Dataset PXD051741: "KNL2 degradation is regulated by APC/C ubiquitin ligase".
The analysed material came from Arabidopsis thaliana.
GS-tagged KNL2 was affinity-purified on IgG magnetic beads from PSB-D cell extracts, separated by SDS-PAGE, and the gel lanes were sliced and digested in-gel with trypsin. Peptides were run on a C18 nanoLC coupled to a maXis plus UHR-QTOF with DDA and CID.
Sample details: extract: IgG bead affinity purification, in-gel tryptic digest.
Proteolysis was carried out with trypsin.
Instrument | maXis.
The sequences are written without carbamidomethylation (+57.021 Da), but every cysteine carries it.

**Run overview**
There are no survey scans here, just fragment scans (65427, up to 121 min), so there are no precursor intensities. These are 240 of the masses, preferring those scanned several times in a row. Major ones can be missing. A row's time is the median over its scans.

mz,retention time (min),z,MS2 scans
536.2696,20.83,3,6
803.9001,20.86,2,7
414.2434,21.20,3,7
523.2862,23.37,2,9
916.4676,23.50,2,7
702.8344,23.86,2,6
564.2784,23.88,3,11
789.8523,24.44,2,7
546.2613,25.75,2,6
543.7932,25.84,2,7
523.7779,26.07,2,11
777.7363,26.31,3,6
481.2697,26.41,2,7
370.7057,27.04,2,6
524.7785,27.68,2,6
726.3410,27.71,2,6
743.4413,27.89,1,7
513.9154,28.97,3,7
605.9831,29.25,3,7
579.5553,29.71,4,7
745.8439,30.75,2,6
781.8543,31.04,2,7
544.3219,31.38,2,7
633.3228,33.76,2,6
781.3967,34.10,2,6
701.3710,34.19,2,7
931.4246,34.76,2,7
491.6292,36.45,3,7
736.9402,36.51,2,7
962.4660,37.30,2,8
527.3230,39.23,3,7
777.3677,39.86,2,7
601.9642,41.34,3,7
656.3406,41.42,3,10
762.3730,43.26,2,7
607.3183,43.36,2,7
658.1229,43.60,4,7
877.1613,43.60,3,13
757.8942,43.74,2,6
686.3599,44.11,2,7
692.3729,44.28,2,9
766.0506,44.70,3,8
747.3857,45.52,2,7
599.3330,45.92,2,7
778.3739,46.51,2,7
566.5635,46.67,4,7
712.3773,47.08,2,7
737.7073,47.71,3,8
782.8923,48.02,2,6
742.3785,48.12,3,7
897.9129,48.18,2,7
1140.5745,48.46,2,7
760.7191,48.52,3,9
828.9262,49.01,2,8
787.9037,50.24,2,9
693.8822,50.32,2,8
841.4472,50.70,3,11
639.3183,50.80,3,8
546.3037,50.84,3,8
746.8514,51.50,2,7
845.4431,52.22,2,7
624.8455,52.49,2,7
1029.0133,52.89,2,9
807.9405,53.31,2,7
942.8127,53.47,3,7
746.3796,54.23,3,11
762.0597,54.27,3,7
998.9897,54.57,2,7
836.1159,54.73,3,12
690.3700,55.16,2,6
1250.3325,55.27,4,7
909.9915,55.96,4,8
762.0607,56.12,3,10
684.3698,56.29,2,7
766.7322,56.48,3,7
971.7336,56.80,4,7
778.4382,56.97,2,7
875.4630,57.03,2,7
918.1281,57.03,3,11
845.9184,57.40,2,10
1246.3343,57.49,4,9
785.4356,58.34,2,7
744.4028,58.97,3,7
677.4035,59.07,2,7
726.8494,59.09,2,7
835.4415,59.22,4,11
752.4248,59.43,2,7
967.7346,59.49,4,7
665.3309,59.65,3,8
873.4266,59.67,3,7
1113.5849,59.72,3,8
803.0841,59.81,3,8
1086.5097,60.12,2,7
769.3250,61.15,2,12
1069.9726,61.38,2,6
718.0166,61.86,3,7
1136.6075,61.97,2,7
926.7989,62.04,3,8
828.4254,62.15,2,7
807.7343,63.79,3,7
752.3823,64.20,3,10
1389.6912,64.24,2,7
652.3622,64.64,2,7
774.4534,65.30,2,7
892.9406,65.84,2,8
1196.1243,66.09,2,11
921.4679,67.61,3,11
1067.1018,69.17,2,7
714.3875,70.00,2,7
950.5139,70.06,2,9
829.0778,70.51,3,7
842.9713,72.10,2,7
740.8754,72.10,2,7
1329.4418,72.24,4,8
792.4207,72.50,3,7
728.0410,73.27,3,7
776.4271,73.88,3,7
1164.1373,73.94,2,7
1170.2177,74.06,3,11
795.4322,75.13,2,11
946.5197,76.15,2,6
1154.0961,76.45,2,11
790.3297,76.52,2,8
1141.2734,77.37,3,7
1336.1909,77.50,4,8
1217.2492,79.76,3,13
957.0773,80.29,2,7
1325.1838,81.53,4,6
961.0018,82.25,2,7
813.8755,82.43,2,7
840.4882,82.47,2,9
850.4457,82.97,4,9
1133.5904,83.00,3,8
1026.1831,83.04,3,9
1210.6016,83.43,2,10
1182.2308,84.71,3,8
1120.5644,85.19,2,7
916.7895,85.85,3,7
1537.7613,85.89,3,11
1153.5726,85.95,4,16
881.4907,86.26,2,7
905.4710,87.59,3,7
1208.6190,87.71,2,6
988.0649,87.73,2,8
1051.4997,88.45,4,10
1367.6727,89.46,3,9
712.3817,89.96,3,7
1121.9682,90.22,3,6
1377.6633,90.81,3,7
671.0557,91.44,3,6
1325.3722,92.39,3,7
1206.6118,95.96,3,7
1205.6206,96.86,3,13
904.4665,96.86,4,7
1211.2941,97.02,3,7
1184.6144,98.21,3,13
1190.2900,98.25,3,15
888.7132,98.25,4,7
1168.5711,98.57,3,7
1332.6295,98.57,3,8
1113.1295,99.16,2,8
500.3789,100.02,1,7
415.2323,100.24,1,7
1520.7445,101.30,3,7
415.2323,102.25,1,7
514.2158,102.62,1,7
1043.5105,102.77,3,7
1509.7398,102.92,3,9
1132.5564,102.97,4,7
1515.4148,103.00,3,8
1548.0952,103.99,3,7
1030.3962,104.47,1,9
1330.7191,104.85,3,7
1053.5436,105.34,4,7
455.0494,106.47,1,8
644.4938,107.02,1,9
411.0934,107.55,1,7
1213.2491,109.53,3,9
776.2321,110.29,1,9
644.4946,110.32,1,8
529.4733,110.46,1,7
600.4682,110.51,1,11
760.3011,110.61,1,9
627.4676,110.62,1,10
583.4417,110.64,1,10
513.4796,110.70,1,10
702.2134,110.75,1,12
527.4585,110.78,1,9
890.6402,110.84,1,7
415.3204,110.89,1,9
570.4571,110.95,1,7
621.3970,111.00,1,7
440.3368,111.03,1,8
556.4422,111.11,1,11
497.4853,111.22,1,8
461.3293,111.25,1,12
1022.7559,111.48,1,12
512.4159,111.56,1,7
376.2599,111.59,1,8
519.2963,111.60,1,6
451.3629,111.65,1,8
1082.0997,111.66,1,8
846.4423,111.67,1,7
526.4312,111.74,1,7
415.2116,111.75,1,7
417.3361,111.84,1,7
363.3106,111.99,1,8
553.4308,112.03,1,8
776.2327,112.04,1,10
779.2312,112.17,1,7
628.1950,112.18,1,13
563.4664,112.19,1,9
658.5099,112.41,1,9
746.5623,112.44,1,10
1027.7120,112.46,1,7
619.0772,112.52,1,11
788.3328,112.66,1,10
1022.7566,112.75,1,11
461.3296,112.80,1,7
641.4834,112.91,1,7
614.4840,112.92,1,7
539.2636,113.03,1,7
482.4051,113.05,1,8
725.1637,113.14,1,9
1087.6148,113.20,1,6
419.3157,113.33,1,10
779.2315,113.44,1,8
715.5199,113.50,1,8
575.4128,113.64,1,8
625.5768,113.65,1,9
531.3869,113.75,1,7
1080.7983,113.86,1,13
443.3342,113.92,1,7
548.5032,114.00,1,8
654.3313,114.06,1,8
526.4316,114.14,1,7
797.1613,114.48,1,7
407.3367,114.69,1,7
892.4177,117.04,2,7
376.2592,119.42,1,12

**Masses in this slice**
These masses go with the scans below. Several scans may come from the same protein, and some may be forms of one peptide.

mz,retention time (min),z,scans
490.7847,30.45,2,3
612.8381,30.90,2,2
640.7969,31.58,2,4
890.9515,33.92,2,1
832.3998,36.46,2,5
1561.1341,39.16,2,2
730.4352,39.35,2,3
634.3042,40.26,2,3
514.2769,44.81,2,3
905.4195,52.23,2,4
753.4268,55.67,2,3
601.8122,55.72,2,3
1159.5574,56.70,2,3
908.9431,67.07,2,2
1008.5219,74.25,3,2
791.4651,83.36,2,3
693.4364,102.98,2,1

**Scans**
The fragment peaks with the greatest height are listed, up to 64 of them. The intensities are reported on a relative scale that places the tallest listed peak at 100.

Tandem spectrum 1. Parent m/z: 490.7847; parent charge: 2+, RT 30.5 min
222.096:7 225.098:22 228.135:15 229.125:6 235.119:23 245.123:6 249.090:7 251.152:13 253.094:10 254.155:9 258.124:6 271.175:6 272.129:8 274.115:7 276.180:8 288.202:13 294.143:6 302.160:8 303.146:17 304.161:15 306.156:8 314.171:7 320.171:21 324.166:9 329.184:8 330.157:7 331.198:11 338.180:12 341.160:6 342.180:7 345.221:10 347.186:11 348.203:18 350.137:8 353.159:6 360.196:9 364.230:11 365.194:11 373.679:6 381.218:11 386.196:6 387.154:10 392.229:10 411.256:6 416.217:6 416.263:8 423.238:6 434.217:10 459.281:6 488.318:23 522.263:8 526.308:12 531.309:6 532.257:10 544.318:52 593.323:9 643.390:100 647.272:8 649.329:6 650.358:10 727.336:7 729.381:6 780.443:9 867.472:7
Proposed sequence: LSHVQQLR [very high, 99%]
Source protein: DENN domain and WD repeat-containing protein SCD1 (SCD1, Q8RXA7)
Fragment assignments: 271.175 is y2-NH3; 288.202 is y2; 306.156 is int. SHV-H2O; 320.171 is b3-H2O; 324.166 is int. SHV; 338.180 is b3; 347.186 is b6++; 365.194 is int. HVQ; 416.263 is y3; 526.308 is y4-H2O; 544.318 is y4; 643.390 is y5; 780.443 is y6; 867.472 is y7

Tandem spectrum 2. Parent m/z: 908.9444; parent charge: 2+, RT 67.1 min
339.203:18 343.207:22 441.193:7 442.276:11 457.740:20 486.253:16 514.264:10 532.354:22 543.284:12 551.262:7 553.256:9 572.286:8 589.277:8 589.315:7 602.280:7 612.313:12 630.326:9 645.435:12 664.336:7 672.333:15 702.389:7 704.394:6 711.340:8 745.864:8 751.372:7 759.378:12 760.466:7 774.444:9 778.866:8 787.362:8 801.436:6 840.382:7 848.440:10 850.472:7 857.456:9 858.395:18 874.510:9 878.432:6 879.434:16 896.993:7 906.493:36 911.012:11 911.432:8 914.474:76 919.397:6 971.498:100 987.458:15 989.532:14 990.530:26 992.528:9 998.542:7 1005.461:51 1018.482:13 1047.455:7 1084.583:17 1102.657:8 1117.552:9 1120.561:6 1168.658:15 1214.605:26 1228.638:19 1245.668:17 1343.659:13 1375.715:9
Proposed sequence: IFEYFVVCGLGPEMR [high, 90%]
Source protein: DENN domain and WD repeat-containing protein SCD1 (SCD1, Q8RXA7)
Fragment assignments: 589.277 is y5; 759.378 is y7; 778.866 is y13++; 1018.482 is y9; 1117.552 is y10

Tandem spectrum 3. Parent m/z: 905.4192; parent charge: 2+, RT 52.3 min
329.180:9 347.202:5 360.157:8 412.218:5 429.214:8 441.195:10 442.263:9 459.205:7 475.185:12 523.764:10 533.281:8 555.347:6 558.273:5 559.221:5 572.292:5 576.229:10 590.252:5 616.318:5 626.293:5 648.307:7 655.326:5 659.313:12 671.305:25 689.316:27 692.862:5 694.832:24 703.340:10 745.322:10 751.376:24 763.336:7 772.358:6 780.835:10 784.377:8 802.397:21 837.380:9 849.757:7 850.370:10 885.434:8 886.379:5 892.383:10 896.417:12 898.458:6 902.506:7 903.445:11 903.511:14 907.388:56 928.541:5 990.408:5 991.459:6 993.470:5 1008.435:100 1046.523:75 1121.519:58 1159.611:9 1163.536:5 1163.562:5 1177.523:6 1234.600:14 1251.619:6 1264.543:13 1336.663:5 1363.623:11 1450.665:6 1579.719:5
Proposed sequence: MVEDTLITGSDDWTAR [very high, 99%]
Source protein: DENN domain and WD repeat-containing protein SCD1 (SCD1, Q8RXA7)
Fragment assignments: 347.202 is y3; 360.157 is b3; 459.205 is int. EDTL; 475.185 is b4; 533.281 is y4; 576.229 is b5; 648.307 is y5; 671.305 is b6-H2O; 689.316 is b6; 745.322 is y6-H2O; 763.336 is y6; 802.397 is b7; 850.370 is y7; 885.434 is b8-H2O; 896.417 is p-H2O++; 903.445 is b8; 907.388 is y8; 1008.435 is y9; 1121.519 is y10; 1234.600 is y11; 1450.665 is y13; 1579.719 is y14

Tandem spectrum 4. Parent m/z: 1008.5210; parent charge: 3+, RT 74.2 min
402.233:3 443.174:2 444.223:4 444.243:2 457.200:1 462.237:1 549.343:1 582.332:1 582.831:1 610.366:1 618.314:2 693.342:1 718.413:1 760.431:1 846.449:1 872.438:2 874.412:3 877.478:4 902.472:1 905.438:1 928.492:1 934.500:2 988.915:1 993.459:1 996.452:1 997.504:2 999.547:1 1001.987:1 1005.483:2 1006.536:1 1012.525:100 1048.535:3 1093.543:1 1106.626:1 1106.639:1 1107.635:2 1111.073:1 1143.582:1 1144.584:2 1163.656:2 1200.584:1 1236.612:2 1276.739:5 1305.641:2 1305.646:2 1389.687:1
Proposed sequence: LIIVASHMAGLGLPDTEAWNMIETIAEK [high, 90%]
Source protein: DENN domain and WD repeat-containing protein SCD1 (SCD1, Q8RXA7)
Fragment assignments: 402.233 is y7++; 582.332 is b12++; 582.831 is b12++ isotope; 874.412 is y15++; 934.500 is y8; 1048.535 is y9; 1106.639 is b11; 1111.073 is b21++; 1163.656 is b12; 1276.739 is b13; 1305.646 is y11

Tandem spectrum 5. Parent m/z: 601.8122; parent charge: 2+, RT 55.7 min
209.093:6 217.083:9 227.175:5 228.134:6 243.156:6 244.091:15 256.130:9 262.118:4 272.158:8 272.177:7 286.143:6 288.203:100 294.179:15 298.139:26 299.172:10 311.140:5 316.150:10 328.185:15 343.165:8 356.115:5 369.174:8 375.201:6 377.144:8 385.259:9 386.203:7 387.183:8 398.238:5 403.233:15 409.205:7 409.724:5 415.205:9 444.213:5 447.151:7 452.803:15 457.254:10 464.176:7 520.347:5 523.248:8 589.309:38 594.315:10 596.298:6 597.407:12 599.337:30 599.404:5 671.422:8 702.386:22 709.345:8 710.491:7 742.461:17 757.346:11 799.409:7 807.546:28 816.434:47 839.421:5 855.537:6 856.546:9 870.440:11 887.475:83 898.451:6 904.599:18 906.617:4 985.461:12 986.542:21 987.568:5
Proposed sequence: DTVANIWDIR [very high, 99%]
Source protein: DENN domain and WD repeat-containing protein SCD1 (SCD1, Q8RXA7)
Fragment assignments: 217.083 is b2; 228.134 is int. NI; 272.158 is int. TVA; 288.203 is y2; 298.139 is b3-H2O; 299.172 is int. ANI; 316.150 is b3; 369.174 is b4-H2O; 386.203 is y3-NH3; 387.183 is b4; 398.238 is int. VANI; 403.233 is y3; 589.309 is y4; 596.298 is b6-H2O; 702.386 is y5; 799.409 is y6-NH3; 816.434 is y6; 870.440 is y7-NH3; 887.475 is y7; 986.542 is y8

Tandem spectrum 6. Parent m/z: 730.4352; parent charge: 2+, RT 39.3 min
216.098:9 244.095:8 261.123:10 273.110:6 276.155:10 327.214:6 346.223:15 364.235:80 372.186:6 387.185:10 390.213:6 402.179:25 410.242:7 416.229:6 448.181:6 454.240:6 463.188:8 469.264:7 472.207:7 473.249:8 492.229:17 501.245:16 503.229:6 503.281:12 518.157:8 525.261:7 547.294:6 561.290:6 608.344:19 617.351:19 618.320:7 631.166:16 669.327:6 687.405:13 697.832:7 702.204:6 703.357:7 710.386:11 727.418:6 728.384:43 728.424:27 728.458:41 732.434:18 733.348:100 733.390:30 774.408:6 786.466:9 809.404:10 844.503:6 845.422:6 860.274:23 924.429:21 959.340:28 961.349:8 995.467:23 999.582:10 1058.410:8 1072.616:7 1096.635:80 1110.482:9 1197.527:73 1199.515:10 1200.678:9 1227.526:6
Proposed sequence: LLHPNVVAIDQLK [very high, 99%]
Source protein: DENN domain and WD repeat-containing protein SCD1 (SCD1, Q8RXA7)
Fragment assignments: 346.223 is b3-H2O; 364.235 is b3; 410.242 is int. PNVV; 503.281 is y4; 608.344 is y11-H2O++; 617.351 is y11++; 687.405 is y6; 786.466 is y7; 844.503 is b8; 999.582 is y9; 1072.616 is b10; 1096.635 is y10; 1200.678 is b11
Apparently also in the isolation window: LM[Oxidation]SDADGLFSEEK [z=2] - 276.155 is y2; 463.188 is b4; 492.229 is y4; 809.404 is y7; 924.429 is y8; 995.467 is y9; 1197.527 is y11

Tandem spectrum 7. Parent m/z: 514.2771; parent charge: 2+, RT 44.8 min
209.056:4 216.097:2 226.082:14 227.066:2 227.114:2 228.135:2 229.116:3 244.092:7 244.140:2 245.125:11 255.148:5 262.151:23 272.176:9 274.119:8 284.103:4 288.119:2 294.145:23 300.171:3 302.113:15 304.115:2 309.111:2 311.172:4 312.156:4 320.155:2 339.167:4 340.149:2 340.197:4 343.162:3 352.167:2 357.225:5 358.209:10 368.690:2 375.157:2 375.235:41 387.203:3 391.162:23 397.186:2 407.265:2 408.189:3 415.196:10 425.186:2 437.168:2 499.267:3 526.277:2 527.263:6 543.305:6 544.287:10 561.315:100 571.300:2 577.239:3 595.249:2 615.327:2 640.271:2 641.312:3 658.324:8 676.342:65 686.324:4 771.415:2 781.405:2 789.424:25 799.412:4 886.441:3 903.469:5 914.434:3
Proposed sequence: VFSTDAFLK [high, 90%]
Source protein: DENN domain and WD repeat-containing protein SCD1 (SCD1, Q8RXA7)
Fragment assignments: 407.265 is y3; 781.405 is y7

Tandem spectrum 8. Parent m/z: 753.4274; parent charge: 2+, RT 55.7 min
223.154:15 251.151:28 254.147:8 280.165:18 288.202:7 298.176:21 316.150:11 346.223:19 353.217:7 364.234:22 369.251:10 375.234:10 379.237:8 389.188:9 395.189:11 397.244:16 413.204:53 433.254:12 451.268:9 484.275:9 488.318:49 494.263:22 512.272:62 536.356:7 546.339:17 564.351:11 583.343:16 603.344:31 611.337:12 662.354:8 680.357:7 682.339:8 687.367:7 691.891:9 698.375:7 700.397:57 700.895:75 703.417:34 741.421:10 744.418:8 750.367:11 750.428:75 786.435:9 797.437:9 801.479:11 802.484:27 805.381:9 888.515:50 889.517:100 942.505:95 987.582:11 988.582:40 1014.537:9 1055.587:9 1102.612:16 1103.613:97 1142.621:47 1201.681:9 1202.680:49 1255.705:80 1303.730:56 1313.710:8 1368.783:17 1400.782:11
Proposed sequence: HLISIPIWEELR [very high, 99%]
Source protein: DENN domain and WD repeat-containing protein SCD1 (SCD1, Q8RXA7)
Fragment assignments: 223.154 is a2; 251.151 is b2; 280.165 is int. SIP-H2O; 288.202 is y2; 298.176 is int. SIP; 346.223 is b3-H2O; 364.234 is b3; 433.254 is b4-H2O; 451.268 is b4; 536.356 is a5; 546.339 is b5-H2O; 564.351 is b5; 744.418 is p-H2O++; 942.505 is y7; 1055.587 is y8; 1142.621 is y9; 1255.705 is y10; 1368.783 is y11

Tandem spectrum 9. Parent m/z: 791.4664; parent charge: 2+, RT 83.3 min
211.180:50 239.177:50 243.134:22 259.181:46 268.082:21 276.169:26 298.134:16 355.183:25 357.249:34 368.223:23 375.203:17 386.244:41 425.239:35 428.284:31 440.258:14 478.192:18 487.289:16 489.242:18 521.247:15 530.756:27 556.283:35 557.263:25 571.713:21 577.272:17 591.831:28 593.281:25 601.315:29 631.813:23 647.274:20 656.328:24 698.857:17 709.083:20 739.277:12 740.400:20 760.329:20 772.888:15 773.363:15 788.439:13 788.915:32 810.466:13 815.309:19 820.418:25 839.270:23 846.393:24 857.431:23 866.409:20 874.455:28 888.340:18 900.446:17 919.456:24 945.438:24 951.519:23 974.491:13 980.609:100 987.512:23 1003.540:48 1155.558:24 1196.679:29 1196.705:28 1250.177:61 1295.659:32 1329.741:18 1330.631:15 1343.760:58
Proposed sequence: [Delta:H(2)C(2)]-LVFTDPIQTLAPIK [low, 40%] / other [low, 60%]
Source protein: TBCC domain-containing protein 1 (AT9943_LOCUS9212, A0A7G2ED75), if the peptide is right
Fragment assignments: 211.180 is a2; 239.177 is b2; 357.249 is y3; 386.244 is b3; 428.284 is y4; 487.289 is b4; 980.609 is y9; 1196.679 is y11; 1343.760 is y12

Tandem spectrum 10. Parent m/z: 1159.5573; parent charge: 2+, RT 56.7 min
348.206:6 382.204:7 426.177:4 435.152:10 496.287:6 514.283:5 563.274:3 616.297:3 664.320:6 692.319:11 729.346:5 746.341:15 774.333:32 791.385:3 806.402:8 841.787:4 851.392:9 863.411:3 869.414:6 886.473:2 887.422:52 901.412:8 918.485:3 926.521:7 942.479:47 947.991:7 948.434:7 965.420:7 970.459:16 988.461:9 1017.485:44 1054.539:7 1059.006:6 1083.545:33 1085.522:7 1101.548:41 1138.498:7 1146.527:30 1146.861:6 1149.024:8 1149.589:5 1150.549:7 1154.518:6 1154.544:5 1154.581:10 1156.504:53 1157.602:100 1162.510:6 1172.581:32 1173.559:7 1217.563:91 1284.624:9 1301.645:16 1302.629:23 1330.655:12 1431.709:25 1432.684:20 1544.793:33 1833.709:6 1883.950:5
Proposed sequence: SSMEPEIITIAEPEVEESATR [very high, 99%]
Source protein: DENN domain and WD repeat-containing protein SCD1 (SCD1, Q8RXA7)
Fragment assignments: 435.152 is b4; 563.274 is y5; 692.319 is y6; 746.341 is a7; 774.333 is b7; 791.385 is y7; 869.414 is b8-H2O; 887.422 is b8; 942.479 is y17++; 970.459 is b9-H2O; 988.461 is b9; 1017.485 is y9; 1083.545 is b10-H2O; 1101.548 is b10; 1146.527 is y10; 1150.549 is p-H2O++; 1154.581 is b11-H2O; 1172.581 is b11; 1217.563 is y11; 1301.645 is b12; 1330.655 is y12; 1431.709 is y13; 1544.793 is y14; 1883.950 is y17

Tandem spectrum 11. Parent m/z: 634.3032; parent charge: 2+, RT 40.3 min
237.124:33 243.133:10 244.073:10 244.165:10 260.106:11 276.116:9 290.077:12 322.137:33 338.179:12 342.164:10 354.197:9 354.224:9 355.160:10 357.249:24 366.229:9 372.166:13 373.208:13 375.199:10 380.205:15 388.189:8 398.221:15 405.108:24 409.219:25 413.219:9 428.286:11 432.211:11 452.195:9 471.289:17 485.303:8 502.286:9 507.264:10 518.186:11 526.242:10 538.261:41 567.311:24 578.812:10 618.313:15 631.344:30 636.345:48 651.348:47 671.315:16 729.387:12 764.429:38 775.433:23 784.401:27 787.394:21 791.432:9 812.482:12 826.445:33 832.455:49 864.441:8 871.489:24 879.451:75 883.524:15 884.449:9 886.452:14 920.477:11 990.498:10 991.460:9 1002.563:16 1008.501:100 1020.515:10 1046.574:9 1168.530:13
Proposed sequence: VCEDIIEAYR [very high, 99%]
Source protein: DENN domain and WD repeat-containing protein SCD1 (SCD1, Q8RXA7)
Fragment assignments: 260.106 is b2; 338.179 is y2; 405.108 is int. CED; 409.219 is y3; 538.261 is y4; 651.348 is y5; 764.429 is y6; 879.451 is y7; 1008.501 is y8; 1168.530 is y9

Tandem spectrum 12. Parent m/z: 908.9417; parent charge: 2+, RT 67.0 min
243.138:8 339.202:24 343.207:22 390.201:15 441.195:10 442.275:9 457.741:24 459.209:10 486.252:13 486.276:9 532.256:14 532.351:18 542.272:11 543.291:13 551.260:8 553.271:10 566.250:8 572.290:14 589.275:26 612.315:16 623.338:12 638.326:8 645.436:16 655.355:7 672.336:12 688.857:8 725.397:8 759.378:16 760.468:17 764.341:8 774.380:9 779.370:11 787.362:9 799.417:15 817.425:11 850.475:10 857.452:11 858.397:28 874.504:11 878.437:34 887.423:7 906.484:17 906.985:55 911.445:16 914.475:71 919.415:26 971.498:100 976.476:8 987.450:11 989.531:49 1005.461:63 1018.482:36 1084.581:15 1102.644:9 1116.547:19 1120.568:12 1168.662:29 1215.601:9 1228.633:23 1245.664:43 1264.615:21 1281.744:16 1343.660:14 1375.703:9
The same precursor as scan 2 and at about the same time. The peaks in common include that scan's y5, y7 and y9.
Proposed sequence: IFEYFVVCGLGPEMR [high, 90%]
Source protein: DENN domain and WD repeat-containing protein SCD1 (SCD1, Q8RXA7)
Fragment assignments: 390.201 is b3; 532.256 is y4; 553.271 is b4; 589.275 is y5; 759.378 is y7; 799.417 is b6; 919.415 is y8; 1018.482 is y9; 1264.615 is y11

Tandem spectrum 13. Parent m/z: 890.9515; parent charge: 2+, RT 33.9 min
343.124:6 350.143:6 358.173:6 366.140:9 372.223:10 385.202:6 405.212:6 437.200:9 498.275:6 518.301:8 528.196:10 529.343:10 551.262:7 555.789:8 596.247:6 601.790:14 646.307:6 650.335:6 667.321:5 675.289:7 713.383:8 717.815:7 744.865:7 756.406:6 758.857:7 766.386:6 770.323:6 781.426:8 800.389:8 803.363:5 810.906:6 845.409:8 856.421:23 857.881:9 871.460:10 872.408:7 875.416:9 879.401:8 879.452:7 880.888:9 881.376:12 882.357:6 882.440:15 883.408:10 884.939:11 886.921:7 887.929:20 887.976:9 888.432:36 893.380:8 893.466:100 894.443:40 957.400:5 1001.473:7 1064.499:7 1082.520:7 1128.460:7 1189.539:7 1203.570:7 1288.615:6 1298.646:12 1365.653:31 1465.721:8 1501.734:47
Proposed sequence: SLSKPWGEDHDLQLR [high, 90%]
Source protein: DENN domain and WD repeat-containing protein SCD1 (SCD1, Q8RXA7)
Fragment assignments: 529.343 is y4; 756.406 is b7; 781.426 is y6; 882.440 is p-NH3++; 1064.499 is y9-H2O; 1082.520 is y9; 1365.653 is b12

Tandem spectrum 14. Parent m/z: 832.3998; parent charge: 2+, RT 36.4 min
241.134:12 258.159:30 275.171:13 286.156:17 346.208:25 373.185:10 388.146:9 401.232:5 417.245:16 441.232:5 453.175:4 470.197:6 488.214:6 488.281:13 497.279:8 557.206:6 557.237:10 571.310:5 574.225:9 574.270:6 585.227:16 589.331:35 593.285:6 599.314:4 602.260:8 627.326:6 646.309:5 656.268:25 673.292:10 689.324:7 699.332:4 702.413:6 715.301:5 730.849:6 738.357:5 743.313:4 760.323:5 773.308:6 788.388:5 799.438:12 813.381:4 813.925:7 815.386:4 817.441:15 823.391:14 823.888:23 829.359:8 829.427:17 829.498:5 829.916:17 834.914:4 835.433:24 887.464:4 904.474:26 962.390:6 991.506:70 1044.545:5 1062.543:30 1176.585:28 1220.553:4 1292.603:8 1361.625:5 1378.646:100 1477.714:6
Proposed sequence: WVSDNASSDITAAAQK [very high, 99%]
Source protein: DENN domain and WD repeat-containing protein SCD1 (SCD1, Q8RXA7)
Fragment assignments: 258.159 is a2; 275.171 is y2; 286.156 is b2; 346.208 is y3; 373.185 is b3; 388.146 is int. SDNA; 417.245 is y4; 470.197 is b4-H2O; 488.214 is b4; 488.281 is y5; 585.227 is b5-NH3; 589.331 is y6; 602.260 is b5; 646.309 is y13++; 656.268 is b6-NH3; 673.292 is b6; 702.413 is y7; 730.849 is y15-NH3++; 760.323 is b7; 799.438 is y8-H2O; 817.441 is y8; 823.391 is p-H2O++; 823.888 is p-NH3++; 904.474 is y9; 962.390 is b9; 991.506 is y10; 1062.543 is y11; 1176.585 is y12; 1361.625 is y14-NH3; 1378.646 is y14; 1477.714 is y15

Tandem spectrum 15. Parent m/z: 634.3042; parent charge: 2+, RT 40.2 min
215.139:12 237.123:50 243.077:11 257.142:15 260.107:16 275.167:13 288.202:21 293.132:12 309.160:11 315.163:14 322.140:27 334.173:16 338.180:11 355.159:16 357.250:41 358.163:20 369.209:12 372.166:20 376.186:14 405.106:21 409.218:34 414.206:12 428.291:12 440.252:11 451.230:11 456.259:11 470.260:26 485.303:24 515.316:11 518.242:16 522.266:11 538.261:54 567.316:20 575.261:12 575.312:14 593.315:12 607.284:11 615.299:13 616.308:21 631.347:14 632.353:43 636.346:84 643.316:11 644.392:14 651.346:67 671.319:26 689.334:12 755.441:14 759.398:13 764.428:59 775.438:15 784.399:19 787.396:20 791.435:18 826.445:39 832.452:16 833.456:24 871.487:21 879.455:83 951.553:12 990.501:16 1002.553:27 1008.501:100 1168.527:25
Same precursor as scan 11 and at about the same time. Shared peaks include scan 11's y2, y3, y4, y5, y6, y7, y8 and y9.
Proposed sequence: VCEDIIEAYR [very high, 99%]
Source protein: DENN domain and WD repeat-containing protein SCD1 (SCD1, Q8RXA7)
Fragment assignments: 260.107 is b2; 338.180 is y2; 358.163 is int. EDI; 405.106 is int. CED; 409.218 is y3; 538.261 is y4; 651.346 is y5; 764.428 is y6; 879.455 is y7; 1008.501 is y8; 1168.527 is y9

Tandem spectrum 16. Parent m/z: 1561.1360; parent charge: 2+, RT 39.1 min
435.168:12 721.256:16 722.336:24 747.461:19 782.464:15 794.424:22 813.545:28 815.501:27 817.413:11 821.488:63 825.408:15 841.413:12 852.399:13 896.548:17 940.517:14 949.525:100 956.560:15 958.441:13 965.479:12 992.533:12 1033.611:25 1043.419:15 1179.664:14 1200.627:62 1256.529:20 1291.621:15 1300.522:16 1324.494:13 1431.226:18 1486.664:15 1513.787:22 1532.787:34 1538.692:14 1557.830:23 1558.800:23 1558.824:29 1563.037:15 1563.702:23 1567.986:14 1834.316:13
Proposed sequence: no confident match

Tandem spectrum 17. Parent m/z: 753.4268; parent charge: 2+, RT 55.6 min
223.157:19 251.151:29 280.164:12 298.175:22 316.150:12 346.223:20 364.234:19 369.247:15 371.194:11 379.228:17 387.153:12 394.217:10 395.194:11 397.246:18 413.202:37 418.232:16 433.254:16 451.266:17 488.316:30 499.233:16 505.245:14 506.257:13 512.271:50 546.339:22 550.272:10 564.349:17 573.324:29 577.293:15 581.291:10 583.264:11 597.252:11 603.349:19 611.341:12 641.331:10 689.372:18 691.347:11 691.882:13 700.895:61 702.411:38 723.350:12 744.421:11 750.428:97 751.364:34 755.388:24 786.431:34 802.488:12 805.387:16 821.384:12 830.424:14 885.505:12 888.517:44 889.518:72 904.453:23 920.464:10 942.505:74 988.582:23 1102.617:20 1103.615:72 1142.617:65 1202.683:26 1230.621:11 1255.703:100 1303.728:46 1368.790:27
The same precursor as scan 8 and at about the same time. The peaks in common include that scan's b2, b3, b4, b5, y7, y9, y10 and y11.
Proposed sequence: HLISIPIWEELR [high, 90%]
Source protein: DENN domain and WD repeat-containing protein SCD1 (SCD1, Q8RXA7)
Fragment assignments: 223.157 is a2; 251.151 is b2; 280.164 is int. SIP-H2O; 298.175 is int. SIP; 346.223 is b3-H2O; 364.234 is b3; 433.254 is b4-H2O; 451.266 is b4; 546.339 is b5-H2O; 564.349 is b5; 744.421 is p-H2O++; 942.505 is y7; 1142.617 is y9; 1255.703 is y10; 1368.790 is y11

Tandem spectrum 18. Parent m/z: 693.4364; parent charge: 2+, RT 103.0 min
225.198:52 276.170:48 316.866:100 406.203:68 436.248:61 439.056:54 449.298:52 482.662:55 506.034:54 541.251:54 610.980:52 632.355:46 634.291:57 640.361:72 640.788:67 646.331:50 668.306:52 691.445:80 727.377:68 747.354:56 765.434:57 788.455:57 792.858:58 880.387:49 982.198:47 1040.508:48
Proposed sequence: no peptide assigned

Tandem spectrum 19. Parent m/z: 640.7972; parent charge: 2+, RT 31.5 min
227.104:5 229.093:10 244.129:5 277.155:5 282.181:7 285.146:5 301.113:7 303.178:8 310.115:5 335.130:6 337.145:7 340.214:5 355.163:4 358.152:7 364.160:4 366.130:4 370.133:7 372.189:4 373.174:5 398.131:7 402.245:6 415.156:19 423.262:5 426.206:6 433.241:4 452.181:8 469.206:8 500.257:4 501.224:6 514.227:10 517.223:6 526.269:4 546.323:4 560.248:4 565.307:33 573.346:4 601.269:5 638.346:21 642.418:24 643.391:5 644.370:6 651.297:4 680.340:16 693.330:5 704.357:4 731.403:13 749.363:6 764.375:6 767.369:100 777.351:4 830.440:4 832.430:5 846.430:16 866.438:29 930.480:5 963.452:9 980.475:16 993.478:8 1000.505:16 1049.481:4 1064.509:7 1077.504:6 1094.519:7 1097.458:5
Proposed sequence: DANNVSDYVQR [very high, 99%]
Source protein: DENN domain and WD repeat-containing protein SCD1 (SCD1, Q8RXA7)
Fragment assignments: 229.093 is int. NN; 301.113 is b3; 303.178 is y2; 366.130 is int. SDY; 398.131 is b4-NH3; 402.245 is y3; 415.156 is b4; 514.227 is b5; 565.307 is y4; 601.269 is b6; 680.340 is y5; 749.363 is y6-H2O; 767.369 is y6; 866.438 is y7; 963.452 is y8-NH3; 980.475 is y8; 1077.504 is y9-NH3; 1094.519 is y9

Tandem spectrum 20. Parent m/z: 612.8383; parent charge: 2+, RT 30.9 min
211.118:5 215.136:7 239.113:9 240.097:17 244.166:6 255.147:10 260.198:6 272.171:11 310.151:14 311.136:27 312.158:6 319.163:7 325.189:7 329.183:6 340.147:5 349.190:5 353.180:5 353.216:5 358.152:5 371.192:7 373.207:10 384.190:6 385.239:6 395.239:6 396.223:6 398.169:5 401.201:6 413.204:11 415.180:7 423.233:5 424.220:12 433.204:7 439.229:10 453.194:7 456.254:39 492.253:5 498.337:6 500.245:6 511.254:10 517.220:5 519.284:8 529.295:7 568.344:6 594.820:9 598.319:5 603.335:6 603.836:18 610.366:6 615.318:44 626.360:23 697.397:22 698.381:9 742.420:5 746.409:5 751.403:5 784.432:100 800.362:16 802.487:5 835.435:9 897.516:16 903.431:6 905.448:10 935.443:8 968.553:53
Proposed sequence: QQAISAGLPSPR [very high, 99%]
Source protein: DENN domain and WD repeat-containing protein SCD1 (SCD1, Q8RXA7)
Fragment assignments: 239.113 is b2-H2O; 240.097 is b2-NH3; 255.147 is y2-NH3; 272.171 is y2; 310.151 is b3-H2O; 311.136 is b3-NH3; 329.183 is int. ISAG; 423.233 is b4-H2O; 424.220 is b4-NH3; 439.229 is y4-NH3; 456.254 is y4; 511.254 is b5-NH3; 603.836 is p-H2O++; 626.360 is y6; 697.397 is y7; 751.403 is b8-H2O; 784.432 is y8; 897.516 is y9; 968.553 is y10

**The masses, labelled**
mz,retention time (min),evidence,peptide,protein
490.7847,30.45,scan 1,LSHVQQLR,SCD1
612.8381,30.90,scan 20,QQAISAGLPSPR,SCD1
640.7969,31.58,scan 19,DANNVSDYVQR,SCD1
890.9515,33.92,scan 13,SLSKPWGEDHDLQLR,SCD1
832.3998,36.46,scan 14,WVSDNASSDITAAAQK,SCD1
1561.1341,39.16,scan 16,no label,-
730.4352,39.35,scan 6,LLHPNVVAIDQLK,SCD1
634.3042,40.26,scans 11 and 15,VCEDIIEAYR,SCD1
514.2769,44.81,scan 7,VFSTDAFLK,SCD1
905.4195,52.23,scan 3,MVEDTLITGSDDWTAR,SCD1
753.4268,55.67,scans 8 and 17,HLISIPIWEELR,SCD1
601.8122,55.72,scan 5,DTVANIWDIR,SCD1
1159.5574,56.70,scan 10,SSMEPEIITIAEPEVEESATR,SCD1
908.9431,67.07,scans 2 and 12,IFEYFVVCGLGPEMR,SCD1
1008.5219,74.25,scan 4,LIIVASHMAGLGLPDTEAWNMIETIAEK,SCD1
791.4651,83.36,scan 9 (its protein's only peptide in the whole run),[Delta:H(2)C(2)]-LVFTDPIQTLAPIK (only a guess),"TBCC domain-containing protein 1 (A0A7G2ED75), if the peptide is right (rests on one peptide)"
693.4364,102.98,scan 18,no label,-

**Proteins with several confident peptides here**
- Scans 1, 2, 3, 4, 5, 6, 7, 8, 10, 11, 12, 13, 14, 15, 17, 19 and 20: 14 peptides of DENN domain and WD repeat-containing protein SCD1 (SCD1, Q8RXA7). These scans cover residues 4-18, 107-116, 332-344, 356-370, 392-400, 461-481, 651-673, 701-728, 743-750, 761-772, 815-830, 1001-1010 and 1030-1045 of its 1187 residues.